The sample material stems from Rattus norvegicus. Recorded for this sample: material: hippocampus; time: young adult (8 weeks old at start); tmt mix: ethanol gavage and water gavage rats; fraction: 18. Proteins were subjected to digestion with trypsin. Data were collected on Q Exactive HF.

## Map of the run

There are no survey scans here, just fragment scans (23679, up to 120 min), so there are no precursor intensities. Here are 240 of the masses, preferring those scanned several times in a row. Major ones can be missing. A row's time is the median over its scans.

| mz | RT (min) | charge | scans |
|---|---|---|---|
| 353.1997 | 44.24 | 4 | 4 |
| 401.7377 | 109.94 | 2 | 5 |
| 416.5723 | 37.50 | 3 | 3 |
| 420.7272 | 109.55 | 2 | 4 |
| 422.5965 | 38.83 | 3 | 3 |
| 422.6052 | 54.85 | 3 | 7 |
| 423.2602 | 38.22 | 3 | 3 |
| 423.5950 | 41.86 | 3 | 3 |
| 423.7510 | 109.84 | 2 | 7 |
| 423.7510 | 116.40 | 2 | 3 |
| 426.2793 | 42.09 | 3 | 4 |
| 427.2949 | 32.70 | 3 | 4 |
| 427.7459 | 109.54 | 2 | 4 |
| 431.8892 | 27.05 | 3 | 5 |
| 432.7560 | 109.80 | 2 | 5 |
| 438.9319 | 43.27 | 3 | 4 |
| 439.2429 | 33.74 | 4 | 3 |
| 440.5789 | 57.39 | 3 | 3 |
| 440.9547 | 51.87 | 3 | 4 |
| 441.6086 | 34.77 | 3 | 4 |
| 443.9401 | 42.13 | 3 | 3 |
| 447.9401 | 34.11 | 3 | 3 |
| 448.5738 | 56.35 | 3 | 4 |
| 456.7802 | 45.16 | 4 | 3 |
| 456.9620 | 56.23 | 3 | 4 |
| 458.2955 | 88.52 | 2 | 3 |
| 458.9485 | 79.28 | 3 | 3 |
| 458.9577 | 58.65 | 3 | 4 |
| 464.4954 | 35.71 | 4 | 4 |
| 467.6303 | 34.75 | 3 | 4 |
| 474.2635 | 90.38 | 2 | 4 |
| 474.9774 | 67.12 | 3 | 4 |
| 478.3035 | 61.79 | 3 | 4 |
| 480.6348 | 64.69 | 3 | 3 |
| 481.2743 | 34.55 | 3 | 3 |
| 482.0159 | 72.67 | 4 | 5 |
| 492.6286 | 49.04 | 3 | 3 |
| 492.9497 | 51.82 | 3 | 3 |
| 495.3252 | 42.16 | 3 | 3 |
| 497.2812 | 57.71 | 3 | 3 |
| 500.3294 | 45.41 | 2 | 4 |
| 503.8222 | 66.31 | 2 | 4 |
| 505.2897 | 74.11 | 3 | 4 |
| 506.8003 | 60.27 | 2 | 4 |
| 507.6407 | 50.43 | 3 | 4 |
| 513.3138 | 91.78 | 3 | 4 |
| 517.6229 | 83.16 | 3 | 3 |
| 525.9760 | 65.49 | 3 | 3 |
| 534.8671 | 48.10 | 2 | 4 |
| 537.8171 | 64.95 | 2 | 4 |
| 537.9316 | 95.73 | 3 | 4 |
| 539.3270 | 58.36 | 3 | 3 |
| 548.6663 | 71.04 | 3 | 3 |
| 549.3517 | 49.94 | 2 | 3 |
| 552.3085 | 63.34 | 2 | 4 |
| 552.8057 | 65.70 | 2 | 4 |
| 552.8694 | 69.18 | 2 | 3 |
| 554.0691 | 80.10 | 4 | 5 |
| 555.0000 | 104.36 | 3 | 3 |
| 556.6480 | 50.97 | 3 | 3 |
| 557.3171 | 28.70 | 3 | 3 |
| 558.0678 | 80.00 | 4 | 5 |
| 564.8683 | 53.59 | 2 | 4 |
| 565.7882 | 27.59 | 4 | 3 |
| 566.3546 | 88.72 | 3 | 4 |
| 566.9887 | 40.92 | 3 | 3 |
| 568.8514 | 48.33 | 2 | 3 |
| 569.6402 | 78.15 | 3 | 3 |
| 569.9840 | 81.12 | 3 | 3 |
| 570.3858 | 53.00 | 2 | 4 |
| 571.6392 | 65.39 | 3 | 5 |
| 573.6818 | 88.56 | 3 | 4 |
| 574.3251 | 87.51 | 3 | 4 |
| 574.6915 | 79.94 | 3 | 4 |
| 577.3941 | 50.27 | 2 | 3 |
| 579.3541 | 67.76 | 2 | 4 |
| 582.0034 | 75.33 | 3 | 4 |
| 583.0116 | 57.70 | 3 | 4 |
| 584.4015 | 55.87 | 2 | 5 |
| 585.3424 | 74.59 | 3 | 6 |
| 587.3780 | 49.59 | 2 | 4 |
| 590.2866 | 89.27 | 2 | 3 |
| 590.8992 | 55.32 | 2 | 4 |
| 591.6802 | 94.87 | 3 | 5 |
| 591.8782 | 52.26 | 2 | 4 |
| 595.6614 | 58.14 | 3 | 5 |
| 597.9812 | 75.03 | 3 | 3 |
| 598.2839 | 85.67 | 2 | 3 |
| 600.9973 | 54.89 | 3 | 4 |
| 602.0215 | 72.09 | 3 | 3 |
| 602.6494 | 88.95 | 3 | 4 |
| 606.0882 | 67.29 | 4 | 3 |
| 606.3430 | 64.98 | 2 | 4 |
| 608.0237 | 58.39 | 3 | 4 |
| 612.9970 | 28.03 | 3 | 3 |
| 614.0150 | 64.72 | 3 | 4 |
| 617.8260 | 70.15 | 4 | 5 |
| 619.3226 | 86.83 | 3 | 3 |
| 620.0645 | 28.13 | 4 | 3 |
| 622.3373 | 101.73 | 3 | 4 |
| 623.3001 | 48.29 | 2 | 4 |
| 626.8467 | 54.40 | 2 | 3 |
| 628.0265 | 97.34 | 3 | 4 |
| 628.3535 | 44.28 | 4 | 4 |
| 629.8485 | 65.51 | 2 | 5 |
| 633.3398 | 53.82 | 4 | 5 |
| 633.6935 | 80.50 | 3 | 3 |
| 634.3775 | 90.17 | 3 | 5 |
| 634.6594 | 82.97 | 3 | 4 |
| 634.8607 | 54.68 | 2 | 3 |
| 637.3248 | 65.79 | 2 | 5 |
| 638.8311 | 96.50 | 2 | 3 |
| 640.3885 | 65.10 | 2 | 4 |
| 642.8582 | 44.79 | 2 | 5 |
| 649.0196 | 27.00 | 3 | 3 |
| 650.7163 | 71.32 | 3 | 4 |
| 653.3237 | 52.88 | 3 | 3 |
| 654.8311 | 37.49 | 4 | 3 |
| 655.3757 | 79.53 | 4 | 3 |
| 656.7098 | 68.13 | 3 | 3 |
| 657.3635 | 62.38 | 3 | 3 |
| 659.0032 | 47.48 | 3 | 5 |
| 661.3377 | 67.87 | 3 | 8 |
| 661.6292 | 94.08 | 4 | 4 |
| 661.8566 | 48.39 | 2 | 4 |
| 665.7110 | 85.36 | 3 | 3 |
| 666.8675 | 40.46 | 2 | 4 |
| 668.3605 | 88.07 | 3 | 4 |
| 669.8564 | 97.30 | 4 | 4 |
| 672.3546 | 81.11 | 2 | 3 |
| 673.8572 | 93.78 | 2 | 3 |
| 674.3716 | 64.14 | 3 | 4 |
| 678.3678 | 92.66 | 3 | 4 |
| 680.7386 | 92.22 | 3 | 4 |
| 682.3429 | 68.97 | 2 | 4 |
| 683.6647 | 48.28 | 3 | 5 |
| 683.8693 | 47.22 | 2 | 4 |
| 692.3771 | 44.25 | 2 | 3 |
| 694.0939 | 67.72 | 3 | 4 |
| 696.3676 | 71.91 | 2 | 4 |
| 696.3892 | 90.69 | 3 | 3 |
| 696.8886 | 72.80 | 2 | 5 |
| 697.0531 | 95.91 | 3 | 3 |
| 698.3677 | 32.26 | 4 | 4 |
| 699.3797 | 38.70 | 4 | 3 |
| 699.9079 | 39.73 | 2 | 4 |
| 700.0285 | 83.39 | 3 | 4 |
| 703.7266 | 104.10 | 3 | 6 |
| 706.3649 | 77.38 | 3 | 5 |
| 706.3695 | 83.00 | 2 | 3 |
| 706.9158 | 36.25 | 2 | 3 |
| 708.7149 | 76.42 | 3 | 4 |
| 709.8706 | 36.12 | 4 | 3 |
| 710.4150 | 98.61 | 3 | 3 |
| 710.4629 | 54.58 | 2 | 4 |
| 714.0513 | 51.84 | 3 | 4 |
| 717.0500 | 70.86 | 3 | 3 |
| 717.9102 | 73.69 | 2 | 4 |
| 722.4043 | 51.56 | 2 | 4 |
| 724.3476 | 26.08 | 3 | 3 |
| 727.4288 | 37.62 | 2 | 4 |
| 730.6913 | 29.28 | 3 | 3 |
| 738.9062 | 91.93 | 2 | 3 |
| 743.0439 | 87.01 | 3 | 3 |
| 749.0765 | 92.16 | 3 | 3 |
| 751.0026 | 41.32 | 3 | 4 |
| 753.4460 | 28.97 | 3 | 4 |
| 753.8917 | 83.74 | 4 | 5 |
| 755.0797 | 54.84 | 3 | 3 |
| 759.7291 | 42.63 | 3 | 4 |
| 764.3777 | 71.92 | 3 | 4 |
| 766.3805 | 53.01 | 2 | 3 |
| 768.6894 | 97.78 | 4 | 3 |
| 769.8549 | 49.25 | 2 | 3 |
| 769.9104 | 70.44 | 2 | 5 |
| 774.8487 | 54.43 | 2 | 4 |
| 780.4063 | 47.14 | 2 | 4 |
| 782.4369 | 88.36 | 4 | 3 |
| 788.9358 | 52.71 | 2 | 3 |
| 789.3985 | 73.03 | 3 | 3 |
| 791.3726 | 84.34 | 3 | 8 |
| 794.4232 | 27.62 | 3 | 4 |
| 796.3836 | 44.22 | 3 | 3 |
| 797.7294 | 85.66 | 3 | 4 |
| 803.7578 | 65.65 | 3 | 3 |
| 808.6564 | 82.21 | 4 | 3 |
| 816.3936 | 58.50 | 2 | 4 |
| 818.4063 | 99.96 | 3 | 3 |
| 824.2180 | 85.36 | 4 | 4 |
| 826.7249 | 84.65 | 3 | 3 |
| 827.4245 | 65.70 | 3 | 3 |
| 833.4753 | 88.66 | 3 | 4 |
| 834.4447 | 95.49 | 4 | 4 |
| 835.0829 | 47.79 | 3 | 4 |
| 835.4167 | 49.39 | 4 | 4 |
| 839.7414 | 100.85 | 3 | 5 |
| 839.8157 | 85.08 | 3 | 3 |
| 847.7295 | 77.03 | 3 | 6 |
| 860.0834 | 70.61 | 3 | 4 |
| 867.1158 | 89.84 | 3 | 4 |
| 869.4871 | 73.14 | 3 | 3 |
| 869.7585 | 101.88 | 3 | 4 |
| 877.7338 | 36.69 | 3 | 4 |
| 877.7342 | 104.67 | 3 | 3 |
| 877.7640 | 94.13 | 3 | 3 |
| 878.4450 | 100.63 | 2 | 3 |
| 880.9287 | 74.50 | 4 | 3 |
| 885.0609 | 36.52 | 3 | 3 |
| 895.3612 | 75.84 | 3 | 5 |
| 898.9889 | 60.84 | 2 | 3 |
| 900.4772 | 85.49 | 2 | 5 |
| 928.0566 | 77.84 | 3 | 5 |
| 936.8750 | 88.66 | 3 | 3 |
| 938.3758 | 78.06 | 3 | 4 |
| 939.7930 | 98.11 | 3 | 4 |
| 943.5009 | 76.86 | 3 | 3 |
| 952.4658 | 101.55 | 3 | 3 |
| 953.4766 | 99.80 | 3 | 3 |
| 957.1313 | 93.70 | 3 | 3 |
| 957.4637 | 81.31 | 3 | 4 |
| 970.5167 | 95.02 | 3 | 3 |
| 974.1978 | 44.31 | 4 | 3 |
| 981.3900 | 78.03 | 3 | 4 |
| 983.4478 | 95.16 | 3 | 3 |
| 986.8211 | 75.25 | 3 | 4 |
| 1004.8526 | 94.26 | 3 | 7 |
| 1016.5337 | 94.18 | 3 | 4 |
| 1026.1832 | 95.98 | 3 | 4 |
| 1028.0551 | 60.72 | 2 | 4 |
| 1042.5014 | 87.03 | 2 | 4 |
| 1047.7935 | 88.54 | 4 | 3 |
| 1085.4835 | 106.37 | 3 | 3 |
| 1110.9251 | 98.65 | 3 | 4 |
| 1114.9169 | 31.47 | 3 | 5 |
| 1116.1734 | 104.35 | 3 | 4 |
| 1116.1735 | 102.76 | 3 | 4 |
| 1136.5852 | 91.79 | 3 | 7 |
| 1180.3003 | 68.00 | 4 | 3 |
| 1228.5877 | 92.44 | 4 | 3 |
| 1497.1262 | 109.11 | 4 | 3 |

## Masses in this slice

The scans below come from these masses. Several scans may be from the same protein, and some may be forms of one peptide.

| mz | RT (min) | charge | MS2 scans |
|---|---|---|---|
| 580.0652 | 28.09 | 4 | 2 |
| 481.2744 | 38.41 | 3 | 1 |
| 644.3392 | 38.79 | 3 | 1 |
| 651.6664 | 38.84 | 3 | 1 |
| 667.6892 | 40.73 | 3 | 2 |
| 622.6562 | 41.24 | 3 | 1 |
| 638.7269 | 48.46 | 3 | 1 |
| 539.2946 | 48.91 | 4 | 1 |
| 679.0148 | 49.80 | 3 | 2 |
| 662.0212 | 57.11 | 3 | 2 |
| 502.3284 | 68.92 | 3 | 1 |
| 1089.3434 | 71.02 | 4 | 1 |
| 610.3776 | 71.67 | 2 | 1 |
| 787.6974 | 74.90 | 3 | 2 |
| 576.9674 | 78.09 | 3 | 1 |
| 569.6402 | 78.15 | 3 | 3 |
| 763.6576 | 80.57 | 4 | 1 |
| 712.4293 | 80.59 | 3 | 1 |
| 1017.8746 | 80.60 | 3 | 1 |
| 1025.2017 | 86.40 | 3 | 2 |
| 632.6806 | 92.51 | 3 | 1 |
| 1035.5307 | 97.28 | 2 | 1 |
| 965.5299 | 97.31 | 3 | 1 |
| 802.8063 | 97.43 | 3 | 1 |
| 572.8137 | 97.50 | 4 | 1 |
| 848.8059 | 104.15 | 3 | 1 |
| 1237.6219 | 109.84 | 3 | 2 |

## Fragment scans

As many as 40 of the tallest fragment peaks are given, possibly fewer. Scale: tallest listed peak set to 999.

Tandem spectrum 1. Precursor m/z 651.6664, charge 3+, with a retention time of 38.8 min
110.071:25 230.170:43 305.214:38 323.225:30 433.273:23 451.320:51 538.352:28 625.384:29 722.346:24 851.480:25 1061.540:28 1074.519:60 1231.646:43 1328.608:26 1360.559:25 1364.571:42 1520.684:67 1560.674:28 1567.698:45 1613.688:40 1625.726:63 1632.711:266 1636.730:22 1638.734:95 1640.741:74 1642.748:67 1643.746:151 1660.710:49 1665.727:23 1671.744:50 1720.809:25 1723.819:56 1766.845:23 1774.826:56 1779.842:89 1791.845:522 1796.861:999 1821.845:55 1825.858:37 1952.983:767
Assigned peaks: cleaved tag 305.214 | b1 433.273 | y1 451.320 | y2 538.352 | y3 625.384 | b3 722.346 | y7 1061.540 | y9 1231.646 | b9 1328.608 | parent 1952.983
Best hit: (tmtpro)-QC(cam)EGITSPESSK(tmtpro) with a sodium ion in place of a proton (+21.982 Da) (unlocalised)
P(correct): 40%
Alternatives: none
Protein: Protein phosphatase methylesterase 1 (Ppme1, Q4FZT2), if the peptide is right

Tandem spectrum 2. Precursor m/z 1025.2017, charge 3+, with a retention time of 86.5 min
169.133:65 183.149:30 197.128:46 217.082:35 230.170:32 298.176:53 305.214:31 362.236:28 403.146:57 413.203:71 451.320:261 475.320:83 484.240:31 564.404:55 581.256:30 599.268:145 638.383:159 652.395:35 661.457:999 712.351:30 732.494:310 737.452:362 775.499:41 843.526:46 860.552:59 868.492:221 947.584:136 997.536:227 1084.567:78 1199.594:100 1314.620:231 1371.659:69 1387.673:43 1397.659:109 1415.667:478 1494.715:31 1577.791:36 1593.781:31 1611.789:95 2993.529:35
Assigned peaks: internal PV-CO 169.133 | internal PV 197.128 | internal ES 217.082 | internal TPV 298.176 | cleaved tag 305.214 | b1 362.236 | internal TDAD 403.146 | internal DTPV 413.203 | y1 451.320 | b2 475.320 | internal PVTDA 484.240 | y2 564.404 | internal PVTDAD 599.268 | b3 638.383 | y3 661.457 | y4 732.494 | b4 737.452 | y5-NH3 843.526 | y5 860.552 | b5 868.492 | y6 947.584 | b6 997.536 | b7 1084.567 | b8 1199.594 | b9 1314.620 | a10 1387.673 | b10-H2O 1397.659 | b10 1415.667 | b11-H2O 1494.715 | b12-H2O 1593.781 | b12 1611.789
Best hit: (tmtpro)-GIYVMESDDTPVTDADLSQAPIK(tmtpro)
P(correct): 99%
Alternatives: none
Protein: Calmodulin-regulated spectrin-associated protein 1 (Camsap1, D3Z8E6)

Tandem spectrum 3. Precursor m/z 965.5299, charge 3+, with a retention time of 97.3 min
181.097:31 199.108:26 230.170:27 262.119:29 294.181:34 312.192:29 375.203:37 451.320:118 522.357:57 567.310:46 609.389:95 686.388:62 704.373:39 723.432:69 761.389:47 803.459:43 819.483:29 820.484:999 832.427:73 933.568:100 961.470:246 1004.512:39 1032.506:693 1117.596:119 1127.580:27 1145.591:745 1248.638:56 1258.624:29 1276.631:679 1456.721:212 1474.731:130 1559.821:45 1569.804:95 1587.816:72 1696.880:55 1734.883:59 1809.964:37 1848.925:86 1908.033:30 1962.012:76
Assigned peaks: internal PT-H2O 181.097 | internal PT 199.108 | internal FN 262.119 | internal PTI-H2O 294.181 | internal PTI 312.192 | internal IFN 375.203 | y1 451.320 | y2 522.357 | b2 567.310 | y3 609.389 | internal PTIFNL 686.388 | b3 704.373 | y4 723.432 | b4 761.389 | y5-NH3 803.459 | y5 820.484 | b5 832.427 | y6 933.568 | b6 961.470 | a7 1004.512 | b7 1032.506 | a8 1117.596 | b8-H2O 1127.580 | b8 1145.591 | a9 1248.638 | b9-H2O 1258.624 | b9 1276.631 | b11-H2O 1456.721 | b11 1474.731 | a12 1559.821 | b12-H2O 1569.804 | b12 1587.816 | b13 1734.883 | b14 1848.925 | b15 1962.012
Best hit: (tmtpro)-FDHGAEAIMPTIFNLIPNSAK(tmtpro)
P(correct): 99%
Alternatives: none
Protein: Cytoplasmic linker associated protein 1 (Clasp1, F1LNQ9)

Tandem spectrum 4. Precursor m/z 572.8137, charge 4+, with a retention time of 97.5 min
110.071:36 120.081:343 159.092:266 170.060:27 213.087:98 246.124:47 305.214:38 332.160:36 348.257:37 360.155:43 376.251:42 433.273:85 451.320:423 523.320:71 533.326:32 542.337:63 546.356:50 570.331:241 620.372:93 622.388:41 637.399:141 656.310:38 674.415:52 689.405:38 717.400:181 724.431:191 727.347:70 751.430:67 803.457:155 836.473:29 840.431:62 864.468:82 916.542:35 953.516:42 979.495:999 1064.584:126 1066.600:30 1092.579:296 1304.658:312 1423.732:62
Assigned peaks: immonium H 110.071 | immonium F 120.081 | immonium W 159.092 | internal PD 213.087 | cleaved tag 305.214 | a1 348.257 | internal PDF 360.155 | b1 376.251 | b2 433.273 | y1 451.320 | a3 542.337 | b3 570.331 | y2-NH3 620.372 | y2 637.399 | a4 689.405 | b4 717.400 | y3 724.431 | a5 836.473 | b5 864.468 | b6 979.495 | a7 1064.584 | b7 1092.579 | b9 1304.658
Best hit: (tmtpro)-AGHFFDLPDFLSWK(tmtpro)
P(correct): 99%
Alternatives: none
Protein: FGGY carbohydrate kinase domain-containing protein (Fggy, F1LSP9)

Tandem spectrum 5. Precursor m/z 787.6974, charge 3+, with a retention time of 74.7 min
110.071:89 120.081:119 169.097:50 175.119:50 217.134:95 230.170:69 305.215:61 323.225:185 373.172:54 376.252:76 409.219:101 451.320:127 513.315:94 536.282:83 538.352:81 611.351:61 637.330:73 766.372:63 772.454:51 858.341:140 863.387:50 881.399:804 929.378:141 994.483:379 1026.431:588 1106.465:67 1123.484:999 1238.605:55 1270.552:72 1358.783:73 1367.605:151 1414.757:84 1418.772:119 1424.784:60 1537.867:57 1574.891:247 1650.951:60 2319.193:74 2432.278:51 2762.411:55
Assigned peaks: immonium F 120.081 | internal PA 169.097 | y1 175.119 | cleaved tag 305.215 | b1 376.252 | y3 409.219 | b2 536.282 | b3 637.330 | b4 766.372 | y7 858.341 | b5-H2O 863.387 | b5 881.399 | y8 929.378 | b6 994.483 | y9 1026.431 | y10-NH3 1106.465 | y10 1123.484 | b8 1238.605 | y11 1270.552 | y12 1367.605
Best hit: (tmtpro)-AC(cam)TEDLPFPPASSC(cam)DSFR
P(correct): 99%
Alternatives: none
Protein: Phosphatidylserine decarboxylase proenzyme, mitochondrial (Pisd, D3ZAW2)

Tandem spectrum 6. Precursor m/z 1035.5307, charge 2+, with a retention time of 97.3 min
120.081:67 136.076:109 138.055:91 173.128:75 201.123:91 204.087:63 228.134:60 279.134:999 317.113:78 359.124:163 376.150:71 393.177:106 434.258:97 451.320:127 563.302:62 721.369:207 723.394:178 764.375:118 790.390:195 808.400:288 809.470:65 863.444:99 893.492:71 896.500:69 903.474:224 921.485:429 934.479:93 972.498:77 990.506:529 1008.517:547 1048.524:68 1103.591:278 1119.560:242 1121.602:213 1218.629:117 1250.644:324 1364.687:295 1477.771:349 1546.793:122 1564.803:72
Assigned peaks: immonium Y 136.076 | internal SL-CO 173.128 | internal SL 201.123 | internal NL 228.134 | y2 279.134 | y3-NH3 376.150 | y3 393.177 | b1 434.258 | b2 563.302 | b4 721.369 | b5-H2O 790.390 | b5 808.400 | a6 893.492 | b6-H2O 903.474 | b6 921.485 | b7-H2O 990.506 | b7 1008.517 | b8-H2O 1103.591 | b8 1121.602 | b9 1250.644 | b10 1364.687 | b11 1477.771 | b12-H2O 1546.793 | b12 1564.803
Best hit: (tmtpro)-EEGTSLSLENLSLNPY
P(correct): 99%
Alternatives: none
Protein: Amino acid transporter heavy chain SLC3A2 (Slc3a2, Q794F9)

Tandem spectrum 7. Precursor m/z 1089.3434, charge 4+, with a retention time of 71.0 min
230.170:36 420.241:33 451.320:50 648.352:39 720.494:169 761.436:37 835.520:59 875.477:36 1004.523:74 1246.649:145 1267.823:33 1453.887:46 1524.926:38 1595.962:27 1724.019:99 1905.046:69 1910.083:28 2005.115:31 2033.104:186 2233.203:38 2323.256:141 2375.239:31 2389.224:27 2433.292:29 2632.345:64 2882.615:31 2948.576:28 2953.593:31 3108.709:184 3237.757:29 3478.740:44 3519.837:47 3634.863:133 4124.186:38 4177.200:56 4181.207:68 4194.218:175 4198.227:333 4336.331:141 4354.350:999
Assigned peaks: b1 420.241 | y1 451.320 | b3 648.352 | y4 720.494 | b4 761.436 | b5 875.477 | b6 1004.523 | b8 1246.649 | b11 1905.046 | a12 2005.115 | b12 2033.104 | b15 2375.239 | y19-NH3 2433.292 | b18 2632.345 | y20 2882.615 | y22 3108.709 | y23 3237.757 | b26 3634.863 | parent 4354.350
Best hit: (tmtpro)-DVELNELEPEK(tmtpro)QPMNAADGAAAGEK(tmtpro)NGLVK(tmtpro)
P(correct): 90%
Alternatives: none
Protein: Amino acid transporter heavy chain SLC3A2 (Slc3a2, Q794F9)

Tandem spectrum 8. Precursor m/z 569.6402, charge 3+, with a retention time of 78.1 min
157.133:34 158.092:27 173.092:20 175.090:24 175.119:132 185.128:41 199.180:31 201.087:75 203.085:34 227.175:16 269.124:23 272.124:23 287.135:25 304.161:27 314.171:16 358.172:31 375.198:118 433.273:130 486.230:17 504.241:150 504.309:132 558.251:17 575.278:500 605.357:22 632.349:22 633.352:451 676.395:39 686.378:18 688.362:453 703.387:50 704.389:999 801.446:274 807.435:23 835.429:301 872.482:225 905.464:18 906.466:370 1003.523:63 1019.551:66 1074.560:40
Assigned peaks: internal AL-CO 157.133 | y1-NH3 158.092 | internal AE-CO 173.092 | internal AM-CO 175.090 | y1 175.119 | internal AL 185.128 | internal LL-CO 199.180 | internal AE 201.087 | internal AM 203.085 | internal LL 227.175 | internal AEA 272.124 | y2-NH3 287.135 | y2 304.161 | internal LAE 314.171 | y3-NH3 358.172 | y3 375.198 | b1 433.273 | y4-H2O 486.230 | y4 504.241 | b2 504.309 | y5-NH3 558.251 | y5 575.278 | a3 605.357 | b3 633.352 | a4 676.395 | b4-H2O 686.378 | y6 688.362 | b4 704.389 | y7 801.446 | a5 807.435 | b5 835.429 | y8 872.482 | b6 906.466 | y9 1003.523 | b7 1019.551 | y10 1074.560
Best hit: (tmtpro)-QAEAMALLAEAER
P(correct): 99%
Alternatives: none
Protein: Alpha-soluble NSF attachment protein (Napa, P54921)

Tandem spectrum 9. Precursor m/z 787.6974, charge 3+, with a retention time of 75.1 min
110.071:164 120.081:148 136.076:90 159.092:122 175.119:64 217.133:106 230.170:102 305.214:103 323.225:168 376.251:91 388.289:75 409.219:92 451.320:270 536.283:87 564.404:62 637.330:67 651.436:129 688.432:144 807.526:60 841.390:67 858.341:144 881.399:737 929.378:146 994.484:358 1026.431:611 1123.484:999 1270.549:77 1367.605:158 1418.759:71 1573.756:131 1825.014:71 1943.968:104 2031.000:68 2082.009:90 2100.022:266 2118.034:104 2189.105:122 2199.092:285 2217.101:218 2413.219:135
Same precursor as scan 5 and at about the same time. Shared peaks include that scan's y1, y3, y7, y8, y9, y10, y11 and y12.
Assigned peaks: immonium F 120.081 | y1 175.119 | cleaved tag 305.214 | b1 376.251 | y3 409.219 | b2 536.283 | b3 637.330 | y7 858.341 | b5 881.399 | y8 929.378 | b6 994.484 | y9 1026.431 | y10 1123.484 | y11 1270.549 | y12 1367.605
Best hit: (tmtpro)-AC(cam)TEDLPFPPASSC(cam)DSFR
P(correct): 99%
Alternatives: none
Protein: Phosphatidylserine decarboxylase proenzyme, mitochondrial (Pisd, D3ZAW2)

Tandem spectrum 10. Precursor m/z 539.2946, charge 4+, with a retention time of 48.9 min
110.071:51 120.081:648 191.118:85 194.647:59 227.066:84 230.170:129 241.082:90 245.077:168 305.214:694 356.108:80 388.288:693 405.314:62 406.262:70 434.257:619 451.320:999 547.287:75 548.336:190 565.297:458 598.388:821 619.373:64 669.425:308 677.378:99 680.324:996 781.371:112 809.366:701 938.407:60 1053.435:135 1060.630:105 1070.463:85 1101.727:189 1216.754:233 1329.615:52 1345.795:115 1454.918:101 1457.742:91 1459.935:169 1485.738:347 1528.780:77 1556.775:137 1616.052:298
Assigned peaks: immonium F 120.081 | internal DE-H2O 227.066 | internal DE 245.077 | cleaved tag 305.214 | b1 434.257 | y1 451.320 | b2-H2O 547.287 | internal DK(tmtpro) 548.336 | b2 565.297 | y2 598.388 | internal DK(tmtpro)A 619.373 | y3 669.425 | internal EDK(tmtpro) 677.378 | b3 680.324 | a4 781.371 | b4 809.366 | b5 938.407 | b6 1053.435 | y4 1101.727 | y5 1216.754 | y6 1345.795 | a7 1457.742 | b7 1485.738 | a8 1528.780 | b8 1556.775
Best hit: (tmtpro)-EMDEEDK(tmtpro)AFK(tmtpro)
P(correct): 99%
Alternatives: none
Protein: Coiled-coil domain-containing protein 72 (ENSRNOG00000069138, A0A8I5ZV41)

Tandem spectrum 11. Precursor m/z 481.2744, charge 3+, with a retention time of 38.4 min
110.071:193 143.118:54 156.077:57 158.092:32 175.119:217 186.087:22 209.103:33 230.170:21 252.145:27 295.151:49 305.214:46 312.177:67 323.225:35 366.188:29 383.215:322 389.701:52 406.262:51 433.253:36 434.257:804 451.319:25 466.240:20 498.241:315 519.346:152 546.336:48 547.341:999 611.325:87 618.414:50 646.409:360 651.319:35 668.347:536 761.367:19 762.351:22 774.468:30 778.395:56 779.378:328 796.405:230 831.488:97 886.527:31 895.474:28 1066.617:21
Assigned peaks: immonium H 110.071 | y1-NH3 158.092 | y1 175.119 | internal QG 186.087 | internal AH 209.103 | y2-NH3 295.151 | cleaved tag 305.214 | y2 312.177 | y3-NH3 366.188 | y3 383.215 | y7-H2O++ 389.701 | a1 406.262 | b1 434.257 | y4 498.241 | a2 519.346 | b2 547.341 | y5 611.325 | a3 618.414 | b3 646.409 | y6-NH3 651.319 | y6 668.347 | b4 774.468 | y7-H2O 778.395 | y7-NH3 779.378 | y7 796.405 | b5 831.488 | y8 895.474
Best hit: (tmtpro)-EIVQGIDAHR
P(correct): 99%
Alternatives: none
Protein: FGGY carbohydrate kinase domain-containing protein (Fggy, F1LSP9)

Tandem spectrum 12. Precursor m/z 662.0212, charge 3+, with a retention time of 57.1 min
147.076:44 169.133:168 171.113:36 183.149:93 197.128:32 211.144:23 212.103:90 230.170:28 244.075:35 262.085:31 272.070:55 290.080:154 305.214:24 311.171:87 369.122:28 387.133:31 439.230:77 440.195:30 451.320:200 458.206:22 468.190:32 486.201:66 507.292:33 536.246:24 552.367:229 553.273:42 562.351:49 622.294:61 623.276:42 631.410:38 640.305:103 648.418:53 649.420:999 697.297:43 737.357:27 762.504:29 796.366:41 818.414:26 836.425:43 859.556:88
Assigned peaks: internal PV-CO 169.133 | internal PI-CO 183.149 | internal PV 197.128 | internal PI 211.144 | internal PN 212.103 | a2 262.085 | b2-H2O 272.070 | b2 290.080 | cleaved tag 305.214 | internal VPN 311.171 | b3-H2O 369.122 | b3 387.133 | internal PNVQ 439.230 | y1 451.320 | a4 458.206 | b4-H2O 468.190 | b4 486.201 | internal PVPNV 507.292 | y2 552.367 | internal PNVQN 553.273 | y3-H2O 631.410 | internal PNVQNS 640.305 | y3 649.420 | b6 697.297 | y4 762.504 | b7 796.366 | y5 859.556
Best hit: EC(cam)PVPNVQNSPIPTK(tmtpro)
P(correct): 99%
Alternatives: none
Protein: AP2-associated protein kinase 1 (Aak1, P0C1X8)

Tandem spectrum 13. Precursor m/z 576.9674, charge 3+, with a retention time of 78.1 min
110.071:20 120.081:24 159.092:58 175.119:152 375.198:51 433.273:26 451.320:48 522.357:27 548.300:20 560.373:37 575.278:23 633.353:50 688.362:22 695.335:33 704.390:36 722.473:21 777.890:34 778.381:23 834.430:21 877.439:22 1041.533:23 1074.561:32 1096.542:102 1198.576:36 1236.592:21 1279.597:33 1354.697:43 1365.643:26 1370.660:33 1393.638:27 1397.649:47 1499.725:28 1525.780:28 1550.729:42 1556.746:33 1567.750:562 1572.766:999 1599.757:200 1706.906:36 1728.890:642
Assigned peaks: -
Best hit: unknown

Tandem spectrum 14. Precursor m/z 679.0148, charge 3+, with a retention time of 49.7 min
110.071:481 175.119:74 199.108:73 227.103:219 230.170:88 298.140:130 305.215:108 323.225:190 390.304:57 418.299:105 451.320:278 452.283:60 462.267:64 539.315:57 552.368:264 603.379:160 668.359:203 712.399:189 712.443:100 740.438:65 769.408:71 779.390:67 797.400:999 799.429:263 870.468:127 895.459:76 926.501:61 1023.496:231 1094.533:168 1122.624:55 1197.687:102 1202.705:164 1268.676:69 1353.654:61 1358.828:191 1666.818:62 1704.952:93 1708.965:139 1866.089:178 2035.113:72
Assigned peaks: internal EP-CO 199.108 | internal EP 227.103 | internal PEA 298.140 | cleaved tag 305.215 | y1 451.320 | b1 452.283 | b2 539.315 | y2 552.368 | b3 668.359 | y3 712.399 | a4 769.408 | b4-H2O 779.390 | b4 797.400 | y4 799.429 | y5 870.468 | b6 1023.496 | b7 1094.533
Best hit: (tmtpro)-FSEEPEAAASC(cam)TK(tmtpro)
P(correct): 99%
Alternatives: none
Protein: Nucleolar protein 56 (Nop56, F7FCF9)

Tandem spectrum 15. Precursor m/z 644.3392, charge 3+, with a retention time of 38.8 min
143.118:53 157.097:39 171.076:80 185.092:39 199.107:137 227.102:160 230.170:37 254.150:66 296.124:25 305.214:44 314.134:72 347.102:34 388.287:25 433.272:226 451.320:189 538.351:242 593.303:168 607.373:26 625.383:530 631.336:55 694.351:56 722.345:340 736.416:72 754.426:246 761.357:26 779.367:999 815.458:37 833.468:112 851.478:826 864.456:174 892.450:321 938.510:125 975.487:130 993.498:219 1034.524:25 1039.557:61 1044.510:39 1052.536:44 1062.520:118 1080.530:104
Assigned peaks: internal SP-CO 157.097 | internal SP 185.092 | internal PE-CO 199.107 | internal PE 227.102 | internal SPE-H2O 296.124 | cleaved tag 305.214 | internal SPE 314.134 | internal C(cam)EG 347.102 | b1 433.272 | y1 451.320 | y2 538.351 | b2 593.303 | y3-H2O 607.373 | y3 625.383 | a3 694.351 | b3 722.345 | y4-H2O 736.416 | y4 754.426 | b4-H2O 761.357 | b4 779.367 | y5-H2O 833.468 | y5 851.478 | a5 864.456 | b5 892.450 | y6 938.510 | b6-H2O 975.487 | b6 993.498 | y7 1039.557 | a7 1052.536 | b7-H2O 1062.520 | b7 1080.530
Best hit: (tmtpro)-QC(cam)EGITSPESSK(tmtpro)
P(correct): 99%
Alternatives: none
Protein: Protein phosphatase methylesterase 1 (Ppme1, Q4FZT2)

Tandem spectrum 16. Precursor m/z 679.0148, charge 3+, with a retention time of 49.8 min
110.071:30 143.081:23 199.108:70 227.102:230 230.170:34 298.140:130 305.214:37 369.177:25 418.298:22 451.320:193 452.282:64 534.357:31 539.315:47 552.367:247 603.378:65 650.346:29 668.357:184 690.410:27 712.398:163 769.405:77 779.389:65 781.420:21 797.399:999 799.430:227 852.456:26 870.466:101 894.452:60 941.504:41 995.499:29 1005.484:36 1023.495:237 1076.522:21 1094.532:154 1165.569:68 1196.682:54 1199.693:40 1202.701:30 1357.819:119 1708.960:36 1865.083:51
The same precursor as scan 14 and at about the same time. Shared peaks include that scan's b4, b6, b7, y1, y2, y3, y4 and y5.
Assigned peaks: internal AA 143.081 | internal EP-CO 199.108 | internal EP 227.102 | internal PEA 298.140 | cleaved tag 305.214 | internal PEAA 369.177 | y1 451.320 | b1 452.282 | y2-H2O 534.357 | b2 539.315 | y2 552.367 | b3-H2O 650.346 | b3 668.357 | y3 712.398 | a4 769.405 | b4-H2O 779.389 | y4-H2O 781.420 | b4 797.399 | y4 799.430 | y5-H2O 852.456 | y5 870.466 | b5 894.452 | y6 941.504 | a6 995.499 | b6-H2O 1005.484 | b6 1023.495 | b7-H2O 1076.522 | b7 1094.532 | b8 1165.569
Best hit: (tmtpro)-FSEEPEAAASC(cam)TK(tmtpro)
P(correct): 99%
Alternatives: none
Protein: Nucleolar protein 56 (Nop56, F7FCF9)

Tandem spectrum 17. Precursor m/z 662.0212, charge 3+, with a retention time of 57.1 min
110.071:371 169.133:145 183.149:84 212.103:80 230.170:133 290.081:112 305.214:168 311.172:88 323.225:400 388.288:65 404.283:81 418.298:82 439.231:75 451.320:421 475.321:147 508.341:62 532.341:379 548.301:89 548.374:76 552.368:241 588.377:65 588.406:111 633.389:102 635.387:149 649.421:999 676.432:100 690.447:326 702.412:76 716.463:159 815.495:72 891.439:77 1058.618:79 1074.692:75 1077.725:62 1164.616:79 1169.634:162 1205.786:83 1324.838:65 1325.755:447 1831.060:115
The same precursor as scan 12 and at about the same time. Shared peaks include that scan's b2, y1, y2 and y3.
Assigned peaks: b2 290.081 | cleaved tag 305.214 | internal VPN 311.172 | internal PNVQ 439.231 | y1 451.320 | y2 552.368 | y9-H2O++ 635.387 | y3 649.421
Best hit: EC(cam)PVPNVQNSPIPTK(tmtpro)
P(correct): 75%
Alternatives: none
Protein: AP2-associated protein kinase 1 (Aak1, P0C1X8), if the peptide is right

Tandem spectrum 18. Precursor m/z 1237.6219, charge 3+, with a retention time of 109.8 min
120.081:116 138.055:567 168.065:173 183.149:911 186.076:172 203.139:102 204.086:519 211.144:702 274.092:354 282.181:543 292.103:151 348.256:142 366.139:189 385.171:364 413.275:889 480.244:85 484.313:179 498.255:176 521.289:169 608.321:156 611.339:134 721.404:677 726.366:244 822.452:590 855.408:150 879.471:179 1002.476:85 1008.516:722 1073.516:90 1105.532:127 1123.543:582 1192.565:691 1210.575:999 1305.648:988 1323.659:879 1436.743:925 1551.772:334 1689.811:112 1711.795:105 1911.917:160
Assigned peaks: immonium F 120.081 | internal PI-CO 183.149 | y2 203.139 | internal PI 211.144 | internal API 282.181 | internal PTAD 385.171 | y4 413.275 | y5 484.313 | internal PTADL 498.255 | b2 521.289 | b3 608.321 | internal PTADLL 611.339 | b4 721.404 | b5 822.452 | b6 879.471 | b7 1008.516 | b8-H2O 1105.532 | b8 1123.543 | b9-H2O 1192.565 | b9 1210.575 | b10-H2O 1305.648 | b10 1323.659 | b11 1436.743 | b12 1551.772 | b13 1711.795 | b15 1911.917
Best hit: (tmtpro)-TDSLTGEDSLLDC(cam)SLLSNPTADLLDEFAPIAL
P(correct): 99%
Alternatives: none
Protein: AP2-associated protein kinase 1 (Aak1, P0C1X8)

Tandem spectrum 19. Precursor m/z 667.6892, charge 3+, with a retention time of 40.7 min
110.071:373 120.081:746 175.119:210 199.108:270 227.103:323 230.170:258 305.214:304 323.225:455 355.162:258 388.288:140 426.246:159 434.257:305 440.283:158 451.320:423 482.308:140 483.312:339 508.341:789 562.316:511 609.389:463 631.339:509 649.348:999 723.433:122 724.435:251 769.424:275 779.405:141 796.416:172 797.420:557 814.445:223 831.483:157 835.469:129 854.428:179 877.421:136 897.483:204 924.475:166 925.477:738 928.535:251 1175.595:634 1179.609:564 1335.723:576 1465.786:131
Assigned peaks: immonium F 120.081 | internal PE-CO 199.108 | internal PE 227.103 | cleaved tag 305.214 | internal QPE 355.162 | y5++ 426.246 | b1 434.257 | y1 451.320 | y2 508.341 | b2 562.316 | y3 609.389 | b3-H2O 631.339 | b3 649.348 | y4 723.433 | b4 796.416 | b5 924.475
Best hit: (tmtpro)-EQSFQPEQNTGK(tmtpro)
P(correct): 99%
Alternatives: none
Protein: WD repeat-containing protein 18 (Wdr18, Q499N3)

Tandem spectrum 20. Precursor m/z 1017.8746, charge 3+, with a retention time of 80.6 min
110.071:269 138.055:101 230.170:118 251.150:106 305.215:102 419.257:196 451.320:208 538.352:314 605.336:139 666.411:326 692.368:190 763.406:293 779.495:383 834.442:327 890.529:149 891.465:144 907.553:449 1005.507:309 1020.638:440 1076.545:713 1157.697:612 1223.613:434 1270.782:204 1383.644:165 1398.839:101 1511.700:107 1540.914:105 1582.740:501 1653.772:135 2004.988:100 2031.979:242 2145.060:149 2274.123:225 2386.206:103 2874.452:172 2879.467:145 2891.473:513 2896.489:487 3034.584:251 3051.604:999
Assigned peaks: immonium H 110.071 | internal LH 251.150 | cleaved tag 305.215 | b1 419.257 | y1 451.320 | y2 538.352 | b2 605.336 | y3 666.411 | b3 692.368 | b4 763.406 | y4 779.495 | b5 834.442 | y5-NH3 890.529 | b6 891.465 | y5 907.553 | b7 1005.507 | y6 1020.638 | b8 1076.545 | y7 1157.697 | b9 1223.613 | y8 1270.782 | b10 1383.644 | y9 1398.839 | b11 1511.700 | y11 1540.914 | b12 1582.740 | b13 1653.772 | b16 2031.979 | b17 2145.060 | b19 2386.206 | parent 3051.604
Best hit: (tmtpro)-NWSAAGNAFC(cam)QAAQLHLQLQSK(tmtpro)
P(correct): 99%
Alternatives: none
Protein: Alpha-soluble NSF attachment protein (Napa, P54921)

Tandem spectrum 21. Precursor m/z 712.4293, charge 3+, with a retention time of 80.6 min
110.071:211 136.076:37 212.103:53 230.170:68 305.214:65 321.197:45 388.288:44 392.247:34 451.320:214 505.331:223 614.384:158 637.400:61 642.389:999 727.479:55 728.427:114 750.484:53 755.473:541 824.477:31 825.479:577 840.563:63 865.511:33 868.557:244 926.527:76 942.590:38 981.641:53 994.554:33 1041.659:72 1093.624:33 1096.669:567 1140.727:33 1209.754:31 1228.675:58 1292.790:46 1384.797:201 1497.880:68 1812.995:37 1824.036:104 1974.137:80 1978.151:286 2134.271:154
Assigned peaks: immonium H 110.071 | immonium Y 136.076 | internal PN 212.103 | cleaved tag 305.214 | b1 392.247 | y1 451.320 | b2 505.331 | y2 614.384 | b3 642.389 | a4 727.479 | y3 728.427 | b4 755.473 | y4 825.479 | a5 840.563 | b5 868.557 | y5 926.527 | b6 981.641 | b7 1096.669 | b8 1209.754 | b9-H2O 1292.790
Best hit: (tmtpro)-SIHIILDLTPNYK(tmtpro)
P(correct): 99%
Alternatives: none
Protein: Amino acid transporter heavy chain SLC3A2 (Slc3a2, Q794F9)

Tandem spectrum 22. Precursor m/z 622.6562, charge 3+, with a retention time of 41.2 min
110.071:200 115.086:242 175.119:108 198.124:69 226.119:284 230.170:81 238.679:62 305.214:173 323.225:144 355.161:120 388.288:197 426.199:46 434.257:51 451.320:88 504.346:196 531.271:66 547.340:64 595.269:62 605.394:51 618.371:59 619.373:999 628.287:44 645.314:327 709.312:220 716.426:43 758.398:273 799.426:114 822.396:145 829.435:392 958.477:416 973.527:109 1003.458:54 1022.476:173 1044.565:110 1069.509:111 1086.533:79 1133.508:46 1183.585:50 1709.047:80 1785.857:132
Assigned peaks: y1 175.119 | cleaved tag 305.214 | y5++ 355.161 | internal PQEA 426.199 | b2 504.346 | y4-CH4SO 531.271 | y4 595.269 | b3 619.373 | y5-CH4SO 645.314 | y5 709.312 | b4 716.426 | y6-CH4SO 758.398 | y6 822.396 | y7-CH4SO 829.435 | y8-CH4SO 958.477 | b6 973.527 | y8 1022.476 | b7 1044.565 | y9-CH4SO 1086.533 | y9-NH3 1133.508 | y10-CH4SO 1183.585
Best hit: K(tmtpro)ADPQEAINC(cam)LM(ox)R
P(correct): 99%
Alternatives: none
Protein: Alpha-soluble NSF attachment protein (Napa, P54921)

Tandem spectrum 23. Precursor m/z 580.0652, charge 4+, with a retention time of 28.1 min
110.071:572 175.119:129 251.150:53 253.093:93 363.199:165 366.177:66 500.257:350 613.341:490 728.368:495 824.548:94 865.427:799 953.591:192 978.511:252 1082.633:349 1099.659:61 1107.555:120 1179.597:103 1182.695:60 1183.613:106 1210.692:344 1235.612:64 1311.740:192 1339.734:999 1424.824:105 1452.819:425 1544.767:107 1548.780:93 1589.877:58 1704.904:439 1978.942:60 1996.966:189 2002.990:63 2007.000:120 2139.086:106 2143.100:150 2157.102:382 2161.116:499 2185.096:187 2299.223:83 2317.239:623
Assigned peaks: immonium H 110.071 | y1 175.119 | internal LH 251.150 | internal HD 253.093 | y3 363.199 | internal LHD 366.177 | y4 500.257 | y5 613.341 | y6 728.368 | b2 824.548 | y7 865.427 | b3 953.591 | y8 978.511 | b4 1082.633 | y9 1107.555 | a5 1182.695 | b5 1210.692 | y10 1235.612 | a6 1311.740 | b6 1339.734 | a7 1424.824 | b7 1452.819 | b8 1589.877 | b9 1704.904 | parent 2317.239
Best hit: (tmtpro)-SK(tmtpro)EEQELHDIHSTR
P(correct): 99%
Alternatives: none
Protein: Neuronal membrane glycoprotein M6-a (Gpm6a, Q812E9)

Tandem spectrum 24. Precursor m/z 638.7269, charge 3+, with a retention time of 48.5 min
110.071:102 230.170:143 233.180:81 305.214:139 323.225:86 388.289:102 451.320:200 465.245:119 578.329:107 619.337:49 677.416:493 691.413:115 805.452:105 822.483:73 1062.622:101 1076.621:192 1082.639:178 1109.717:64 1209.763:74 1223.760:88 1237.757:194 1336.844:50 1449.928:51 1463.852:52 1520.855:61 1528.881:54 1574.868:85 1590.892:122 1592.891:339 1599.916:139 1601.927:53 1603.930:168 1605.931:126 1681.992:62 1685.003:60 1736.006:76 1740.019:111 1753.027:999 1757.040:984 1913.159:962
Assigned peaks: cleaved tag 305.214 | y1 451.320 | b1 465.245 | b2 578.329 | y3 677.416 | b3 691.413 | b4 805.452 | y4 1109.717 | a5 1209.763 | y5 1223.760 | b5 1237.757 | y6 1336.844 | y7 1449.928 | b7 1463.852
Best hit: (tmtpro)-C(cam)LLNK(tmtpro)PEK(tmtpro)
P(correct): 99%
Alternatives: none
Protein: MICAL-like protein 1 (Micall1, D3ZQL6)

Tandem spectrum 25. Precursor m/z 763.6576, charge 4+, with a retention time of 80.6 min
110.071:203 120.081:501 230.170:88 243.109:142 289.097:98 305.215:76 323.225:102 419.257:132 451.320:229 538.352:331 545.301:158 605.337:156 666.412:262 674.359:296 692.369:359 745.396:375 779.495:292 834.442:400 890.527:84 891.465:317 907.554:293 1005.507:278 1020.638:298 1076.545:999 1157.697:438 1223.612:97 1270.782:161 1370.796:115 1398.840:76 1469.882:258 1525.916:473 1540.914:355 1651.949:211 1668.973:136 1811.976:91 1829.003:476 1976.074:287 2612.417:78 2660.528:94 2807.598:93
Same neutral mass as scan 20, in a different charge state and at about the same time. Recurring here: scan 20's y3, y4, y5, y6, y7, y8, y9 and y11.
Assigned peaks: immonium H 110.071 | immonium F 120.081 | internal AGN 243.109 | internal C(cam)Q 289.097 | cleaved tag 305.215 | b1 419.257 | y1 451.320 | y2 538.352 | b2 605.337 | y3 666.412 | b3-H2O 674.359 | b3 692.369 | b4-H2O 745.396 | y4 779.495 | b5 834.442 | y5-NH3 890.527 | b6 891.465 | y5 907.554 | b7 1005.507 | y6 1020.638 | b8 1076.545 | y7 1157.697 | b9 1223.612 | y8 1270.782 | y9 1398.840 | y10 1469.882 | y11 1540.914 | y12-NH3 1651.949 | y12 1668.973 | y13-NH3 1811.976 | y13 1829.003 | y14 1976.074
Best hit: (tmtpro)-NWSAAGNAFC(cam)QAAQLHLQLQSK(tmtpro)
P(correct): 99%
Alternatives: none
Protein: Alpha-soluble NSF attachment protein (Napa, P54921)

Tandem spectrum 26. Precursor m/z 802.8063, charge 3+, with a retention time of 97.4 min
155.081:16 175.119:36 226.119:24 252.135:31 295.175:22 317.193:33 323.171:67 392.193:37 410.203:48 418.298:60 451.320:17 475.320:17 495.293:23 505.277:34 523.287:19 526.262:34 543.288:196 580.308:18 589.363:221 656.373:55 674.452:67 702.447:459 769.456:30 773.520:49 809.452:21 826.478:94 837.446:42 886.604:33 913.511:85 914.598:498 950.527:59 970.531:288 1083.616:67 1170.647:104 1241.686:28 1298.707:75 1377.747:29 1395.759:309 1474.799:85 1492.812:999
Assigned peaks: internal PG 155.081 | y1 175.119 | internal PGA 226.119 | internal PPG 252.135 | y3 317.193 | internal PPGA 323.171 | internal PPGAS 410.203 | b1 418.298 | b2 475.320 | internal PPGASL 523.287 | y5-NH3 526.262 | y5 543.288 | b3 589.363 | y6 656.373 | a4 674.452 | b4 702.447 | y7 769.456 | y8-NH3 809.452 | y8 826.478 | a6 886.604 | y9 913.511 | b6 914.598 | y10 970.531 | y11 1083.616 | y12 1170.647 | y13 1241.686 | y14 1298.707 | y15-H2O 1377.747 | y15 1395.759 | y16-H2O 1474.799 | y16 1492.812
Best hit: (tmtpro)-IGNLVLPPGASLGSGLIPEAAR
P(correct): 99%
Alternatives: none
Protein: FGGY carbohydrate kinase domain-containing protein (Fggy, F1LSP9)

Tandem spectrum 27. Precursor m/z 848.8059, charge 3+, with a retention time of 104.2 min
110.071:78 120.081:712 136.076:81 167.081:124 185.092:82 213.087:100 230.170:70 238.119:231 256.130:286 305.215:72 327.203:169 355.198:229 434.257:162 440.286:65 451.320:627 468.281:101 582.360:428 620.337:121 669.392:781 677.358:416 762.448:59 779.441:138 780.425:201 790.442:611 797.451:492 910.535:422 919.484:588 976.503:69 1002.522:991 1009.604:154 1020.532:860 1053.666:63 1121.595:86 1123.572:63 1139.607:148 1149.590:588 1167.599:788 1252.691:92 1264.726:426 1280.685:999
Assigned peaks: immonium F 120.081 | internal PS-H2O 167.081 | internal PS 185.092 | internal PSA-H2O 238.119 | internal PSA 256.130 | cleaved tag 305.215 | internal PSAV 355.198 | b1 434.257 | y1 451.320 | internal PSAVL 468.281 | y2 582.360 | b2 620.337 | y3 669.392 | b3 677.358 | a4 762.448 | y4-H2O 779.441 | y4-NH3 780.425 | b4 790.442 | y4 797.451 | y5 910.535 | b5 919.484 | b6-H2O 1002.522 | y6 1009.604 | b6 1020.532 | a7 1139.607 | b7-H2O 1149.590 | b7 1167.599 | a8 1252.691 | y9 1264.726 | b8 1280.685
Best hit: (tmtpro)-EWGLETFLPSAVLQSMK(tmtpro)
P(correct): 99%
Alternatives: none
Protein: FERM and PDZ domain-containing protein 4 (Frmpd4, A0A8I6ALA6)

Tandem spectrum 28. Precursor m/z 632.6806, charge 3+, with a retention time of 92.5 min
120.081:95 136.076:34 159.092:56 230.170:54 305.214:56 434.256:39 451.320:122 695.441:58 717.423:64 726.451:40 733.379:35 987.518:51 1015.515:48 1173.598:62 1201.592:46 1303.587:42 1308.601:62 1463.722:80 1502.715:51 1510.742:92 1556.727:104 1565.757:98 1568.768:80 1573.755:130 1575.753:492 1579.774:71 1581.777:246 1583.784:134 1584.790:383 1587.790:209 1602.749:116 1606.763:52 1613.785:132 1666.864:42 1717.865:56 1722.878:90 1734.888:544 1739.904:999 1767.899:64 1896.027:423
Assigned peaks: -
Best hit: none found

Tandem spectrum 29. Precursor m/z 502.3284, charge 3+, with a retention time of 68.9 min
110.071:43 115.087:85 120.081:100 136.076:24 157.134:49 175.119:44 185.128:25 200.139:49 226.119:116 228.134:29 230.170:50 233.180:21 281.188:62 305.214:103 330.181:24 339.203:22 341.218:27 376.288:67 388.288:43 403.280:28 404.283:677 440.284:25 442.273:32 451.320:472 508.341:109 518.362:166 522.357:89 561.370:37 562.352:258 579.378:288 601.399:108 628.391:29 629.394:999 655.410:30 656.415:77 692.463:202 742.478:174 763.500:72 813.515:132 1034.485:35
Assigned peaks: internal LA-CO 157.134 | internal LA 185.128 | internal PQ 226.119 | cleaved tag 305.214 | internal PQL 339.203 | a1 376.288 | b1 404.283 | y1 451.320 | y2-H2O 561.370 | y2-NH3 562.352 | y2 579.378 | a3 601.399 | b3 629.394 | y3 692.463 | b4 742.478 | y4 763.500 | b5 813.515
Best hit: (tmtpro)-VPQLALQK(tmtpro)
P(correct): 99%
Alternatives: none
Protein: Leucine-rich repeat neuronal protein 1 (Lrrn1, Q32Q07)

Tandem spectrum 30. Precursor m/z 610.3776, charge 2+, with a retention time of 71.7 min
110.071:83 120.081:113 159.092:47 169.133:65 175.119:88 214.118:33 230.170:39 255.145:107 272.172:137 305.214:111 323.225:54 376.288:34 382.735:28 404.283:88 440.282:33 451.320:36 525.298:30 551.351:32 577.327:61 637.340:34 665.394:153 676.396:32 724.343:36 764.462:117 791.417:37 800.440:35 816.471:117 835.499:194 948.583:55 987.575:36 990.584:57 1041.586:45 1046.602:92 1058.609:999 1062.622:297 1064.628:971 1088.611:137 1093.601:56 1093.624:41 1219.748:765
Assigned peaks: immonium F 120.081 | y1 175.119 | y2-NH3 255.145 | y2 272.172 | cleaved tag 305.214 | a1 376.288 | b1 404.283 | b2 551.351 | b3 665.394 | b4 764.462 | y7 816.471 | b5 835.499 | b6 948.583 | parent 1219.748
Best hit: (tmtpro)-VFNVAIPR
P(correct): 99%
Alternatives: none
Protein: F-box only protein 3 (Fbxo3, D4ABP9)

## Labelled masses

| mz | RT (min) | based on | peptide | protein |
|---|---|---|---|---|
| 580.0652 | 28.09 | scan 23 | (tmtpro)-SK(tmtpro)EEQELHDIHSTR | Gpm6a |
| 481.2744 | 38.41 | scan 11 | (tmtpro)-EIVQGIDAHR | Fggy |
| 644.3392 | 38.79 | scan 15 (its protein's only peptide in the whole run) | (tmtpro)-QC(cam)EGITSPESSK(tmtpro) | Ppme1 (rests on one peptide) |
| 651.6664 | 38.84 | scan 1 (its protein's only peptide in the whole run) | (tmtpro)-QC(cam)EGITSPESSK(tmtpro) with a sodium ion in place of a proton (+21.982 Da); the site is not settled (only a guess) | Ppme1, if the peptide is right (rests on one peptide) |
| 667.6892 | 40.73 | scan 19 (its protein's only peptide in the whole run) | (tmtpro)-EQSFQPEQNTGK(tmtpro) | Wdr18 (rests on one peptide) |
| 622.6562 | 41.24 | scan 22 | K(tmtpro)ADPQEAINC(cam)LM(ox)R | Napa |
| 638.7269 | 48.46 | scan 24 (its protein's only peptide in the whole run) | (tmtpro)-C(cam)LLNK(tmtpro)PEK(tmtpro) | Micall1 (rests on one peptide) |
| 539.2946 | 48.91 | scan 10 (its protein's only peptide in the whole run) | (tmtpro)-EMDEEDK(tmtpro)AFK(tmtpro) | Coiled-coil domain-containing protein 72 (A0A8I5ZV41) (rests on one peptide) |
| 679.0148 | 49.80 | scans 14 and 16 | (tmtpro)-FSEEPEAAASC(cam)TK(tmtpro) | Nop56 |
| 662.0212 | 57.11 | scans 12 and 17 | EC(cam)PVPNVQNSPIPTK(tmtpro) | Aak1 |
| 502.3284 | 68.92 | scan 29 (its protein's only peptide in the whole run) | (tmtpro)-VPQLALQK(tmtpro) | Lrrn1 (rests on one peptide) |
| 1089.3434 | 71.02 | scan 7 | (tmtpro)-DVELNELEPEK(tmtpro)QPMNAADGAAAGEK(tmtpro)NGLVK(tmtpro) | Slc3a2 |
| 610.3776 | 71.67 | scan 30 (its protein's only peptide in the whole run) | (tmtpro)-VFNVAIPR | Fbxo3 (rests on one peptide) |
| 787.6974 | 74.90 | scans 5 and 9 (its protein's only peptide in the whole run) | (tmtpro)-AC(cam)TEDLPFPPASSC(cam)DSFR | Pisd (rests on one peptide) |
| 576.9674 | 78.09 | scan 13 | unassigned | - |
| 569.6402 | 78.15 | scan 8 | (tmtpro)-QAEAMALLAEAER | Napa |
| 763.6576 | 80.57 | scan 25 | (tmtpro)-NWSAAGNAFC(cam)QAAQLHLQLQSK(tmtpro) | Napa |
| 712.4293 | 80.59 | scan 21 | (tmtpro)-SIHIILDLTPNYK(tmtpro) | Slc3a2 |
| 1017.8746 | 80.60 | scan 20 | (tmtpro)-NWSAAGNAFC(cam)QAAQLHLQLQSK(tmtpro) | Napa |
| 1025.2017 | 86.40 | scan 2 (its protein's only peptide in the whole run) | (tmtpro)-GIYVMESDDTPVTDADLSQAPIK(tmtpro) | Camsap1 (rests on one peptide) |
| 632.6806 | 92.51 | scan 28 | unassigned | - |
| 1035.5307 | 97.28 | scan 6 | (tmtpro)-EEGTSLSLENLSLNPY | Slc3a2 |
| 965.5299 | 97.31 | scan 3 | (tmtpro)-FDHGAEAIMPTIFNLIPNSAK(tmtpro) | Clasp1 |
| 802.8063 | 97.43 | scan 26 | (tmtpro)-IGNLVLPPGASLGSGLIPEAAR | Fggy |
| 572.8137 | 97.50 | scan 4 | (tmtpro)-AGHFFDLPDFLSWK(tmtpro) | Fggy |
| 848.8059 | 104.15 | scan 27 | (tmtpro)-EWGLETFLPSAVLQSMK(tmtpro) | Frmpd4 |
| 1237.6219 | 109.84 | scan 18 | (tmtpro)-TDSLTGEDSLLDC(cam)SLLSNPTADLLDEFAPIAL | Aak1 |

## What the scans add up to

- Scans 4, 11 and 26: 3 peptides of FGGY carbohydrate kinase domain-containing protein (Fggy, F1LSP9). These scans cover residues 99-108, 196-209 and 254-275 of its 582 residues.
- Scans 6, 7 and 21: 3 peptides of Amino acid transporter heavy chain SLC3A2 (Slc3a2, Q794F9). These scans cover residues 11-40, 194-206 and 501-516 of its 527 residues.
- Scans 8, 20, 22 and 25: 3 peptides of Alpha-soluble NSF attachment protein (Napa, P54921). These scans cover residues 7-19, 57-78 and 94-106 of its 295 residues.
- Scans 12 and 18: 2 peptides of AP2-associated protein kinase 1 (Aak1, P0C1X8). These scans cover residues 317-331 and 857-888 of its 962 residues. Scan 17 may belong here too.